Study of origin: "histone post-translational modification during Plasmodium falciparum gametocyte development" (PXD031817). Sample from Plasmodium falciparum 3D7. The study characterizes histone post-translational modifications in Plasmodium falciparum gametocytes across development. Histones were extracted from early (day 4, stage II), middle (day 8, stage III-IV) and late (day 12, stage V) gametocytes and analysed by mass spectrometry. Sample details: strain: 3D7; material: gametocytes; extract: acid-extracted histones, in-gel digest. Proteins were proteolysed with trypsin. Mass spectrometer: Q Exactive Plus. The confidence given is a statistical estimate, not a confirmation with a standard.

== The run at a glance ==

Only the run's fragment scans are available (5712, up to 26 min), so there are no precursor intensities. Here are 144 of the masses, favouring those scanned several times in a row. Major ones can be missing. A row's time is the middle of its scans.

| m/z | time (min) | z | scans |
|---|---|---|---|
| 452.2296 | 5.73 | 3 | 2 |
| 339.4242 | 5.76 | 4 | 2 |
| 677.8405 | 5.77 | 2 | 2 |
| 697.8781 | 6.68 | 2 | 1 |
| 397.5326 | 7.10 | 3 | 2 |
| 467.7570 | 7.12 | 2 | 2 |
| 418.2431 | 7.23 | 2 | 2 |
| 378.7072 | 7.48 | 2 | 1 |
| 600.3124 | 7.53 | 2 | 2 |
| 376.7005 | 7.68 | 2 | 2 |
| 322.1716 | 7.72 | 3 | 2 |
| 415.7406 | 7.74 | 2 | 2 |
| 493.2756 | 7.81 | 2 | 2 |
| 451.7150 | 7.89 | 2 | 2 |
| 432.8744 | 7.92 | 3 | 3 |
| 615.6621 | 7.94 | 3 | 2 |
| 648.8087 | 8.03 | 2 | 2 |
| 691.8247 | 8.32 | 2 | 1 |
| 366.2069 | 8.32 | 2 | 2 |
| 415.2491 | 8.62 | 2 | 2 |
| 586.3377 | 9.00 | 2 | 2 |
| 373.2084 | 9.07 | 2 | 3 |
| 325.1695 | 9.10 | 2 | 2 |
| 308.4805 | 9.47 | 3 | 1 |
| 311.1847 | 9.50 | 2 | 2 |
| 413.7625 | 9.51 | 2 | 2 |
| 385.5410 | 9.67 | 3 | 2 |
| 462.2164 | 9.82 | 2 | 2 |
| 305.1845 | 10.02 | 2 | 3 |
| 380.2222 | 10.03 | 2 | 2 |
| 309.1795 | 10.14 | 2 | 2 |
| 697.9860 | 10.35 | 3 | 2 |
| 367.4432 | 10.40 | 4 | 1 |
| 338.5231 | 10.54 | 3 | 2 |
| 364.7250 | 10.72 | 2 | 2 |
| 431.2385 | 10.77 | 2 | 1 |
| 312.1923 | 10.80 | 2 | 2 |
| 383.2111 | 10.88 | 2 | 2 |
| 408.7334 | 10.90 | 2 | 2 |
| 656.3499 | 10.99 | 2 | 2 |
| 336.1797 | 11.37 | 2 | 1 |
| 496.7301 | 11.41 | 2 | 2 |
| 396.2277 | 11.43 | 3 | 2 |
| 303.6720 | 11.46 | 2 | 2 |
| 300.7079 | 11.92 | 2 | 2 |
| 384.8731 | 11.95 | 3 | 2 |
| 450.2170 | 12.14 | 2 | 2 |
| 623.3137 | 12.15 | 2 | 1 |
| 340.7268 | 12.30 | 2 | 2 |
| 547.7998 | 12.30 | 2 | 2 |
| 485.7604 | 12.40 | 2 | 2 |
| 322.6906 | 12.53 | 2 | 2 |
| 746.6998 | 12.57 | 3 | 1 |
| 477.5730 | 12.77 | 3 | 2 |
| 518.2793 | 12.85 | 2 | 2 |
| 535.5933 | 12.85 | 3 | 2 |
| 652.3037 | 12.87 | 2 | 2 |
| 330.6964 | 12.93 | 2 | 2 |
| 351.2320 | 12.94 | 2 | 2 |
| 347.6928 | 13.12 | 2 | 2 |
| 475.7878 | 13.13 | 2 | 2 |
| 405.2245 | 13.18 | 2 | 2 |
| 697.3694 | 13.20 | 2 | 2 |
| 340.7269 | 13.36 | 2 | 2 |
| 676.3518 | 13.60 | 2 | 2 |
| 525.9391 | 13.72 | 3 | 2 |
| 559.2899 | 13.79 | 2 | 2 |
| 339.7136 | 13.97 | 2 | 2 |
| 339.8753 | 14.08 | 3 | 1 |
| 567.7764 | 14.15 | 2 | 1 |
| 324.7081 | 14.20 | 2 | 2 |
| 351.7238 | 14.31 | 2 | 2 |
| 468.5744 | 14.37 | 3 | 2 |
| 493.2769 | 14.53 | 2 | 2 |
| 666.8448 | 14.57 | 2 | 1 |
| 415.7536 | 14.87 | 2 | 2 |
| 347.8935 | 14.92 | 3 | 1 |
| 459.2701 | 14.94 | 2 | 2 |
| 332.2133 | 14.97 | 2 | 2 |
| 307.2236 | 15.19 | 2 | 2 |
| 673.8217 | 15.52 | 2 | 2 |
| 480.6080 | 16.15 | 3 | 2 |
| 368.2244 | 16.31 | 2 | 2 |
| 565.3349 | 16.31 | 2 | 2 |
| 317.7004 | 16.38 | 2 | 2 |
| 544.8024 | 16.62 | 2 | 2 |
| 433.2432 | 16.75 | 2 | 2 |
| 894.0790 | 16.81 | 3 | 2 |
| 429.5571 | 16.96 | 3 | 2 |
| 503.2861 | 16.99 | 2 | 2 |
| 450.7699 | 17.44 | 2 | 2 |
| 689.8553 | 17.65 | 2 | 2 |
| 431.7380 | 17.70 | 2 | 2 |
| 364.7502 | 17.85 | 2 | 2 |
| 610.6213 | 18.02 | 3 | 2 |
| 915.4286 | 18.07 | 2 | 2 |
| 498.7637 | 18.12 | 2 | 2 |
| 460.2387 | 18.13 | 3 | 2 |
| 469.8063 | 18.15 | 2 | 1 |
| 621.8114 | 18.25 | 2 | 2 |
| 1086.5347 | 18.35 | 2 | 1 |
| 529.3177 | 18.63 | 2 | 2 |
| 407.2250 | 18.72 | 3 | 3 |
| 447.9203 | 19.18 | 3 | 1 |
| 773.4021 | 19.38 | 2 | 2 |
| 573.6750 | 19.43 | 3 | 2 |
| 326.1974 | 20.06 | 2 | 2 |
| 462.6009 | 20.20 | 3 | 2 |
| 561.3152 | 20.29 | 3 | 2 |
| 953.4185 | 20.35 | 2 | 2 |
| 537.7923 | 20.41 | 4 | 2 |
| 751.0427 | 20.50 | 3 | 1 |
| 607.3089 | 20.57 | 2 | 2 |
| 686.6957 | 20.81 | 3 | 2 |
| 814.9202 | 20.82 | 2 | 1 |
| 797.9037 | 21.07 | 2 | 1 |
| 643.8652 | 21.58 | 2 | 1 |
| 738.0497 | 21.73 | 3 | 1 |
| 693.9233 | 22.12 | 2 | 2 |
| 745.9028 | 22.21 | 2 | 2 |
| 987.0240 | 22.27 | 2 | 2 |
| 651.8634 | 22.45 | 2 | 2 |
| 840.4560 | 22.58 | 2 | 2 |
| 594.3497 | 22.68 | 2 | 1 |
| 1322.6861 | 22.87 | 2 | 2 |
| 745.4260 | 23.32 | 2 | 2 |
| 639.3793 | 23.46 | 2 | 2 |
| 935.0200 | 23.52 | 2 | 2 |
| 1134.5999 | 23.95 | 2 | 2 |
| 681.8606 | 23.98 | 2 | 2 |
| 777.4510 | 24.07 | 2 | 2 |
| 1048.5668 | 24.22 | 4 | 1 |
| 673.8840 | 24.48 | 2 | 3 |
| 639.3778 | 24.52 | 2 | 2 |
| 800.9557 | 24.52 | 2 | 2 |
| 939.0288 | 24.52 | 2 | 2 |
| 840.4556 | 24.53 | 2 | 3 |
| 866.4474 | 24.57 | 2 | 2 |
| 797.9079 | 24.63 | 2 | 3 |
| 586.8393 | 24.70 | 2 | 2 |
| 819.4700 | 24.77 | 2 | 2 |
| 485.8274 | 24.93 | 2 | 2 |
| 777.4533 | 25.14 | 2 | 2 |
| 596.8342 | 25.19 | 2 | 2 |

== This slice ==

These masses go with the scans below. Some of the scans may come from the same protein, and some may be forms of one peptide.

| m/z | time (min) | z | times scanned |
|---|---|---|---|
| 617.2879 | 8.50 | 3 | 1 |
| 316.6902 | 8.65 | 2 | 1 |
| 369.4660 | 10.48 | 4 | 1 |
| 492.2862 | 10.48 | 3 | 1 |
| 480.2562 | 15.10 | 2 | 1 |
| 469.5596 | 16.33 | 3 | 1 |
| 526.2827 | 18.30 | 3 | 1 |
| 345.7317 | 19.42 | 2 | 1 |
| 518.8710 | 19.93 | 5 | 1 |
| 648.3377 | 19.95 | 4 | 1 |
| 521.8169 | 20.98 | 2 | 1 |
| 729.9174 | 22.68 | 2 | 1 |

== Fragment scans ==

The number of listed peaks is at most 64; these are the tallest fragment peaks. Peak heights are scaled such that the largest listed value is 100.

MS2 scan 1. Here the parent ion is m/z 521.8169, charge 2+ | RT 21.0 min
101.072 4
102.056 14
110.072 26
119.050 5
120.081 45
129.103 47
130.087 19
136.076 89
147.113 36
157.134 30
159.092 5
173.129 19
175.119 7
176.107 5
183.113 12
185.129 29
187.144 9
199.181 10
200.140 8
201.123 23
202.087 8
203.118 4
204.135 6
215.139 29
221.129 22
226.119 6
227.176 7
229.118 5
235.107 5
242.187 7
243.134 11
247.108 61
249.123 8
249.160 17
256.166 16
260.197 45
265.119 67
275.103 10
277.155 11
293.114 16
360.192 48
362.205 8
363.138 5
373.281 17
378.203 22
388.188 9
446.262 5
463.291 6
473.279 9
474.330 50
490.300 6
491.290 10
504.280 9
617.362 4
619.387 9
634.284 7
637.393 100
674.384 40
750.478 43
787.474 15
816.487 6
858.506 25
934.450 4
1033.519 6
First choice: ALALGIESIR (prob. 90%)
Protein: 2-oxoisovalerate dehydrogenase subunit alpha (PF3D7_1312600, Q8IEJ6)
Ions assigned: 674.384: y6; 157.134: a2; 185.129: b2; 858.506: y8; 256.166: b3; 787.474: y7; 102.056: Imm-E; 504.280: y4; 175.119: y1; 617.362: y5

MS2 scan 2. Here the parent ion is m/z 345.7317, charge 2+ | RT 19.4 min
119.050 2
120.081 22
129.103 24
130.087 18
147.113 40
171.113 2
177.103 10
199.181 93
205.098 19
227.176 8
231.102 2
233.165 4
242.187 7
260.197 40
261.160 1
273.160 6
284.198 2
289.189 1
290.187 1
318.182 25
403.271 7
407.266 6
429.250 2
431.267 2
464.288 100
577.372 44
First choice: unknown

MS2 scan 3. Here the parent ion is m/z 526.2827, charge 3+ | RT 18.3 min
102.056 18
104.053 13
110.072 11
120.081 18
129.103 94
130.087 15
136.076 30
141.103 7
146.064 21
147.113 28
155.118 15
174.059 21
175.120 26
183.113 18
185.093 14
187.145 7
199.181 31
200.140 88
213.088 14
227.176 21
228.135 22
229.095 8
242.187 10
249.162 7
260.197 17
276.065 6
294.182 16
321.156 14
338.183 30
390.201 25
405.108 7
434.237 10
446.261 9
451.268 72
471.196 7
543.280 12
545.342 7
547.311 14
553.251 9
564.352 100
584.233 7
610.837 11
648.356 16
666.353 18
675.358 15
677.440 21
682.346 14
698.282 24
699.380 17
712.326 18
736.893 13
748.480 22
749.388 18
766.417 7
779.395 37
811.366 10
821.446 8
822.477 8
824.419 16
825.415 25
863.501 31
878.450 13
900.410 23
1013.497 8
First choice: NLENDKDAIIIYR (prob. 99%)
Protein: 26S proteasome regulatory subunit RPN9, putative (PF3D7_1030500, Q8IJA0)
Ions assigned: 564.352: y4; 200.140: a2; 451.268: y3; 199.181: int(II-CO); 863.501: y7; 338.183: y2; 136.076: Imm-Y; 175.120: y1; 900.410: b8; 748.480: y6; 228.135: b2; 227.176: int(II); 677.440: y5; 666.353: y11-H2O++; 102.056: Imm-E; 675.358: y11++; 321.156: y2-NH3; 610.837: y10++; 434.237: y3-NH3; 811.366: b7-H2O; 1013.497: b9

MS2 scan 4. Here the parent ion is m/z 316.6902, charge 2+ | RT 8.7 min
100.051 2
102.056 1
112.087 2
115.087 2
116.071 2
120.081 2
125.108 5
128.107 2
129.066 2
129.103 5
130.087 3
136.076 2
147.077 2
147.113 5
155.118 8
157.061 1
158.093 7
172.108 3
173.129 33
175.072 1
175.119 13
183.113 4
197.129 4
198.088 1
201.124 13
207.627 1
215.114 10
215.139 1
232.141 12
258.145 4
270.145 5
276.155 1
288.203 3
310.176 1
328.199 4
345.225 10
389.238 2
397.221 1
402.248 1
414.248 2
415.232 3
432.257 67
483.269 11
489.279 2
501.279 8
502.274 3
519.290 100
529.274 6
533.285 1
First choice: unassigned

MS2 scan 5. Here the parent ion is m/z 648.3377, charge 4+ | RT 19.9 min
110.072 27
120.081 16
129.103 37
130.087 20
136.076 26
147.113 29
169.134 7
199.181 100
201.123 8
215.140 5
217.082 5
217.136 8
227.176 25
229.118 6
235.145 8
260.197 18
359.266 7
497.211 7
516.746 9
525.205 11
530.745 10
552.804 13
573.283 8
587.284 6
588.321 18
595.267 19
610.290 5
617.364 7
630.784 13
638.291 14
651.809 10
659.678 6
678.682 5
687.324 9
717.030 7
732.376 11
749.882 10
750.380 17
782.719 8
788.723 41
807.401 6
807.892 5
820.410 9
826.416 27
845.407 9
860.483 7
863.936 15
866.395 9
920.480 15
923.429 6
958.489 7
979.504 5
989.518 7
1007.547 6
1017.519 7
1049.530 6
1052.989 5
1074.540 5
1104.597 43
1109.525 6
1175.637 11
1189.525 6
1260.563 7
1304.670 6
First choice: ILDTNGHLLDGHEAPFKDEEVLK (prob. 99%)
Protein: 2-oxoisovalerate dehydrogenase subunit alpha (PF3D7_1312600, Q8IEJ6)
Ions assigned: 199.181: a2; 1104.597: y9; 788.723: y21+++; 129.103: y1-H2O; 147.113: y1; 110.072: Imm-H; 826.416: y22+++; 227.176: b2; 130.087: y1-NH3; 260.197: y2; 588.321: y10++; 750.380: y20+++; 120.081: Imm-F; 920.480: y16++; 863.936: y15++; 552.804: y9++; 732.376: y6; 1175.637: y10; 749.882: y13++; 201.123: int(LD-CO); 1017.519: y18++; 359.266: y3; 1007.547: y8; 1304.670: y11; 807.401: y14++; 229.118: int(LD); 659.678: y17+++; 1074.540: y19++; 678.682: y18+++; 217.082: int(DT)

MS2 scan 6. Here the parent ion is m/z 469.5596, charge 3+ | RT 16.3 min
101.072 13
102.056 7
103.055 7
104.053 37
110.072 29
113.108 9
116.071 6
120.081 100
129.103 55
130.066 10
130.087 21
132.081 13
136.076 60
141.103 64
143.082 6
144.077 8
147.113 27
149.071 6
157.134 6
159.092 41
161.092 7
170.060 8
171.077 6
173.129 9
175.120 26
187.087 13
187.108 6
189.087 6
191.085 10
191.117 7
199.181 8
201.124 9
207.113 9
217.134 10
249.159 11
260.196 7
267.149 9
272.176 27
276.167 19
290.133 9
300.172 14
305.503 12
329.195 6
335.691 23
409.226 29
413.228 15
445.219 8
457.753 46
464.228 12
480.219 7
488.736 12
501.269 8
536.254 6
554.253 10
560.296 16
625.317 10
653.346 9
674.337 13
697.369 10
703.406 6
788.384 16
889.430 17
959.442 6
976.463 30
First choice: IWMSTNNFHTR (prob. 98%)
Protein: Uncharacterized protein (PF3D7_0722700, Q8IBM6)
Ions assigned: 120.081: Imm-F; 159.092: Imm-W; 104.053: Imm-M; 976.463: y8; 110.072: Imm-H; 272.176: a2; 175.120: y1; 276.167: y2; 889.430: y7; 788.384: y6; 560.296: y4; 413.228: y3; 300.172: b2; 674.337: y5; 488.736: y8++; 554.253: y9++; 445.219: y7++; 480.219: y8-NH3++; 161.092: int(ST-CO); 171.077: int(ST-H2O); 189.087: int(ST); 959.442: y8-NH3

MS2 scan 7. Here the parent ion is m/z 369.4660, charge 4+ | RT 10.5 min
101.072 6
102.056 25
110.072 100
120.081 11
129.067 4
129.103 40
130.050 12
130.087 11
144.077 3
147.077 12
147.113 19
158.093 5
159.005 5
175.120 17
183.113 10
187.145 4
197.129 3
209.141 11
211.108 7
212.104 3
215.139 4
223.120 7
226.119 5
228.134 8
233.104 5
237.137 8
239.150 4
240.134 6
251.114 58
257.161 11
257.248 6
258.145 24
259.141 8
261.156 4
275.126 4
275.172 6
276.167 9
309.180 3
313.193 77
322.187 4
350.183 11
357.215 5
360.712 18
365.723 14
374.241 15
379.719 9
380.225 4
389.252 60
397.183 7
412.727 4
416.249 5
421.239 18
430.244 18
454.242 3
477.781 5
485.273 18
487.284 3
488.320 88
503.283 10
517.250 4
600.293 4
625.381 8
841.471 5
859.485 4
First choice: KLHHELTLEVQK (prob. 99%)
Protein: 26S proteasome regulatory subunit RPN9, putative (PF3D7_1030500, Q8IJA0)
Ions assigned: 110.072: Imm-H; 129.103: y1-H2O; 102.056: Imm-E; 258.145: y2-NH3; 147.113: y1; 421.239: b7-H2O++; 430.244: b7++; 485.273: y4-H2O; 374.241: y3; 130.087: y1-NH3; 257.161: y2-H2O; 503.283: y4; 379.719: b6++; 101.072: Imm-Q; 275.172: y2; 841.471: b7-H2O; 477.781: b8-H2O++; 357.215: y3-NH3; 859.485: b7; 517.250: int(LHHE)

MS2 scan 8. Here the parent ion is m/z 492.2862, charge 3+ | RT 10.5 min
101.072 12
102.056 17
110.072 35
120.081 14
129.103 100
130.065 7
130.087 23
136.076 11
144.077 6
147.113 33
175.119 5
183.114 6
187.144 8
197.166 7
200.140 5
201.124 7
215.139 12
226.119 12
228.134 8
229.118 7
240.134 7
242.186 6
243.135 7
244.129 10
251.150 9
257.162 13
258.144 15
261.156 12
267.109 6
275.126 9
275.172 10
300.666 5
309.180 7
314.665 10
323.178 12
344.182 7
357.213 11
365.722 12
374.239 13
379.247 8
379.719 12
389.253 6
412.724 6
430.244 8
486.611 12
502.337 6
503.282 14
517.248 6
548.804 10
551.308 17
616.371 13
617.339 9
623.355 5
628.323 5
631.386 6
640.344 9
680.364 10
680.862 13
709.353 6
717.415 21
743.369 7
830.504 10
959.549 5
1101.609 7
Same neutral mass as scan 7, in a different charge state and at about the same time. Shared peaks include that scan's b6++, b7++, y1, y2, y3 and y4.
First choice: KLHHELTLEVQK (prob. 99%)
Protein: 26S proteasome regulatory subunit RPN9, putative (PF3D7_1030500, Q8IJA0)
Ions assigned: 129.103: y1-H2O; 110.072: Imm-H; 147.113: y1; 130.087: y1-NH3; 717.415: y6; 102.056: Imm-E; 551.308: b9++; 258.144: y2-NH3; 503.282: y4; 374.239: y3; 616.371: y5; 257.162: y2-H2O; 215.139: int(LT); 486.611: precursor-NH3+++; 101.072: Imm-Q; 379.719: b6++; 323.178: b5++; 357.213: y3-NH3; 830.504: y7; 314.665: b5-NH3++; 548.804: y9++; 275.172: y2; 617.339: y10++; 251.150: int(LH); 275.126: int(HH); 187.144: int(LT-CO); 379.247: b3; 228.134: int(VQ); 430.244: b7++; 201.124: int(EV-CO); 243.135: int(EL); 344.182: int(ELT); 229.118: int(EV); 1101.609: b9; 267.109: int(HE); 242.186: b2; 628.323: b5-NH3; 200.140: int(VQ-CO); 959.549: y8

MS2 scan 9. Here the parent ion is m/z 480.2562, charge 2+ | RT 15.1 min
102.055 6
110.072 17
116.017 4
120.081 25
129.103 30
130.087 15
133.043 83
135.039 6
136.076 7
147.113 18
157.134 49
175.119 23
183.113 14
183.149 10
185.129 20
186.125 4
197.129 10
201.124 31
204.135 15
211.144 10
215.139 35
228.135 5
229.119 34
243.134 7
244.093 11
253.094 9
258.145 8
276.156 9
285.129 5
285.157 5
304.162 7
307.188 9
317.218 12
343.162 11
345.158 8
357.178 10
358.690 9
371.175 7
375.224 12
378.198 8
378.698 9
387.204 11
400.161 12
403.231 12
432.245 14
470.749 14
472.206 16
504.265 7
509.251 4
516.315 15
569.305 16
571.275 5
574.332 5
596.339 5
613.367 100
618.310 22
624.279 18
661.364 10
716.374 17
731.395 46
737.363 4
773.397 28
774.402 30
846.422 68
First choice: IDINEVEK (prob. 99%)
Protein: 26S proteasome regulatory subunit RPN9, putative (PF3D7_1030500, Q8IJA0)
Ions assigned: 846.422: y7; 731.395: y6; 229.119: b2; 201.124: a2; 129.103: y1-H2O; 618.310: y5; 147.113: y1; 472.206: int(DINE); 130.087: y1-NH3; 375.224: y3; 343.162: int(DIN); 357.178: int(INE); 276.156: y2; 258.145: y2-H2O; 504.265: y4; 102.055: Imm-E
Probable co-eluting peptide: ELFHDLGK, 2+, precursor 479.75. Ions: 204.135: y2; 243.134: b2; 317.218: y3; 432.245: y4; 569.305: y5; 716.374: y6

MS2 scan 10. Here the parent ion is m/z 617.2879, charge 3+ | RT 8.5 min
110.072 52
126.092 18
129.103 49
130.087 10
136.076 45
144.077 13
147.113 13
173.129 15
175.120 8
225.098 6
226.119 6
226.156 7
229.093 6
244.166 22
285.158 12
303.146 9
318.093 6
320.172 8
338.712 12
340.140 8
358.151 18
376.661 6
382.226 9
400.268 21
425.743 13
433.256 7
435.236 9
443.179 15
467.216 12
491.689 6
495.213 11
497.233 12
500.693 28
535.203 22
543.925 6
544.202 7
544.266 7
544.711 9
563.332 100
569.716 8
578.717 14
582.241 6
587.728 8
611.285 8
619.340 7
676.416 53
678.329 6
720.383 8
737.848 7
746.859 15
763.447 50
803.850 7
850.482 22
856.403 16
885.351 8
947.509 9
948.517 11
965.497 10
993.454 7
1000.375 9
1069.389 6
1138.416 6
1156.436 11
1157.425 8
First choice: YGHHSTSDDSSLYRPK (prob. 99%)
Protein: 2-oxoisovalerate dehydrogenase subunit alpha (PF3D7_1312600, Q8IEJ6)
Ions assigned: 563.332: y4; 676.416: y5; 110.072: Imm-H; 763.447: y6; 129.103: y1-H2O; 136.076: Imm-Y; 500.693: b9++; 850.482: y7; 244.166: y2; 535.203: b10-H2O++; 400.268: y3; 358.151: b3; 746.859: y13++; 443.179: b8++; 578.717: b11-H2O++; 147.113: y1; 425.743: y7++; 338.712: y5++; 467.216: a4; 1156.436: b11-H2O; 495.213: b4; 965.497: y8; 130.087: y1-NH3; 1000.375: b9; 382.226: y6++; 320.172: int(YR); 611.285: precursor-H2O+++; 587.728: b11++; 340.140: b3-H2O; 885.351: b8; 803.850: b14++; 737.848: y13-H2O++; 226.156: y2-H2O; 433.256: int(LYR); 544.202: b10++; 225.098: int(HS); 582.241: b5; 376.661: b7-H2O++; 1069.389: b10-H2O; 318.093: int(SDD); 543.925: y14+++; 491.689: b9-H2O++; 678.329: y12++

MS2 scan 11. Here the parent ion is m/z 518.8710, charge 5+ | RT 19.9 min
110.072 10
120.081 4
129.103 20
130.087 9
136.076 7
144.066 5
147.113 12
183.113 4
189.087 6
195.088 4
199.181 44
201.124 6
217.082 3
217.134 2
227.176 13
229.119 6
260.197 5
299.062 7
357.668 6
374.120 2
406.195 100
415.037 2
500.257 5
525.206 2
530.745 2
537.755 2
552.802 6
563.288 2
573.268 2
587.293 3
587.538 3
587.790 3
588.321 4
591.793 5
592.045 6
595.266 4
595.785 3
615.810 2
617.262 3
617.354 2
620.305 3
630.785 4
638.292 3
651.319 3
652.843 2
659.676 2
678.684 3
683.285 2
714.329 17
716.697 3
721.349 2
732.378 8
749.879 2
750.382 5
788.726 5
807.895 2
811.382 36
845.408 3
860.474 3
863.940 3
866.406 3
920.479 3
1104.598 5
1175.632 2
The same neutral mass as scan 5, in a different charge state and at about the same time. The peaks in common include that scan's y10++, y13++, y15++, y16++, y17+++, y18+++, y20+++ and y21+++.
First choice: ILDTNGHLLDGHEAPFKDEEVLK (prob. 99%)
Protein: 2-oxoisovalerate dehydrogenase subunit alpha (PF3D7_1312600, Q8IEJ6)
Ions assigned: 199.181: a2; 129.103: y1-H2O; 227.176: b2; 147.113: y1; 110.072: Imm-H; 130.087: y1-NH3; 732.378: y6; 552.802: y9++; 1104.598: y9; 260.197: y2; 750.382: y20+++; 500.257: y13+++; 788.726: y21+++; 588.321: y10++; 120.081: Imm-F; 863.940: y15++; 920.479: y16++; 860.474: y7; 678.684: y18+++; 716.697: y19+++; 659.676: y17+++; 617.354: y5; 374.120: int(DEE); 749.879: y13++; 1175.632: y10; 652.843: y11++

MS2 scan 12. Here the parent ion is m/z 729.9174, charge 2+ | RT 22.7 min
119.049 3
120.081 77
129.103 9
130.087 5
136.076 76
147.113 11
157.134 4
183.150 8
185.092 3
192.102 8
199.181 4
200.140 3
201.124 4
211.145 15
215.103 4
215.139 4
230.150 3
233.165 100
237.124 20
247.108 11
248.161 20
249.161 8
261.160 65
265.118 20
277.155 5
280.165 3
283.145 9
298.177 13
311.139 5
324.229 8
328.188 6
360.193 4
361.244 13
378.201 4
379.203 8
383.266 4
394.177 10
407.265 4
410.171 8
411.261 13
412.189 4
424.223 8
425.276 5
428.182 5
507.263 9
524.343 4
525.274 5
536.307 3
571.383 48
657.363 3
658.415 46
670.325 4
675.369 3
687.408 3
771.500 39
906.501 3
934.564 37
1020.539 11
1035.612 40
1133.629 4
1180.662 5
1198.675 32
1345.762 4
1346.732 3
First choice: LFYTYLSPLITK (prob. 99%)
Protein: 26S proteasome regulatory subunit RPN9, putative (PF3D7_1030500, Q8IJA0)
Ions assigned: 233.165: a2; 120.081: Imm-F; 136.076: Imm-Y; 261.160: b2; 571.383: y5; 658.415: y6; 1035.612: y9; 771.500: y7; 934.564: y8; 1198.675: y10; 248.161: y2; 265.118: int(YT); 237.124: int(YT-CO); 211.145: int(PL); 361.244: y3; 411.261: int(LSPL); 298.177: int(LSP); 147.113: y1; 247.108: int(YT-H2O); 394.177: int(FYT-H2O); 129.103: y1-H2O; 283.145: int(FY-CO); 507.263: b4-H2O; 324.229: int(PLI); 410.171: int(YTY-H2O); 183.150: int(PL-CO); 424.223: b3; 249.161: int(YL-CO); 130.087: y1-NH3; 428.182: int(YTY); 277.155: int(YL); 1180.662: y10-H2O; 311.139: int(FY); 425.276: int(PLIT); 525.274: b4; 360.193: int(TYL-H2O); 412.189: int(FYT); 378.201: int(TYL); 201.124: int(LS); 215.139: int(IT); 670.325: b5-H2O; 185.092: int(SP); 280.165: int(LSP-H2O); 230.150: y2-H2O

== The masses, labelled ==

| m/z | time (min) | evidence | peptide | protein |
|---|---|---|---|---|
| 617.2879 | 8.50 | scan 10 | YGHHSTSDDSSLYRPK | 2-oxoisovalerate dehydrogenase subunit alpha (Q8IEJ6) |
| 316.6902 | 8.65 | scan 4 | unknown | - |
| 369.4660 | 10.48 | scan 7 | KLHHELTLEVQK | 26S proteasome regulatory subunit RPN9, putative (Q8IJA0) |
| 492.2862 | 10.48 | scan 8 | KLHHELTLEVQK | 26S proteasome regulatory subunit RPN9, putative (Q8IJA0) |
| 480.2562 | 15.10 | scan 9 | IDINEVEK | 26S proteasome regulatory subunit RPN9, putative (Q8IJA0) |
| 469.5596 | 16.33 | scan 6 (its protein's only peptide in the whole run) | IWMSTNNFHTR | Uncharacterized protein (Q8IBM6) (rests on one peptide) |
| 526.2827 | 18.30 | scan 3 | NLENDKDAIIIYR | 26S proteasome regulatory subunit RPN9, putative (Q8IJA0) |
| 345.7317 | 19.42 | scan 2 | unknown | - |
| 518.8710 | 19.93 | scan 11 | ILDTNGHLLDGHEAPFKDEEVLK | 2-oxoisovalerate dehydrogenase subunit alpha (Q8IEJ6) |
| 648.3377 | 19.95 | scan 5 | ILDTNGHLLDGHEAPFKDEEVLK | 2-oxoisovalerate dehydrogenase subunit alpha (Q8IEJ6) |
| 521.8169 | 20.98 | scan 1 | ALALGIESIR | 2-oxoisovalerate dehydrogenase subunit alpha (Q8IEJ6) |
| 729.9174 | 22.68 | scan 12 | LFYTYLSPLITK | 26S proteasome regulatory subunit RPN9, putative (Q8IJA0) |

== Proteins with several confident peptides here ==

- Scans 1, 5, 10 and 11: 3 peptides of 2-oxoisovalerate dehydrogenase subunit alpha (PF3D7_1312600, Q8IEJ6). These scans cover residues 64-86, 270-279 and 315-330 of its 429 residues.
- Scans 3, 7, 8, 9 and 12: 4 peptides of 26S proteasome regulatory subunit RPN9, putative (PF3D7_1030500, Q8IJA0). These scans cover residues 44-55, 70-81, 113-125 and 318-325 of its 393 residues.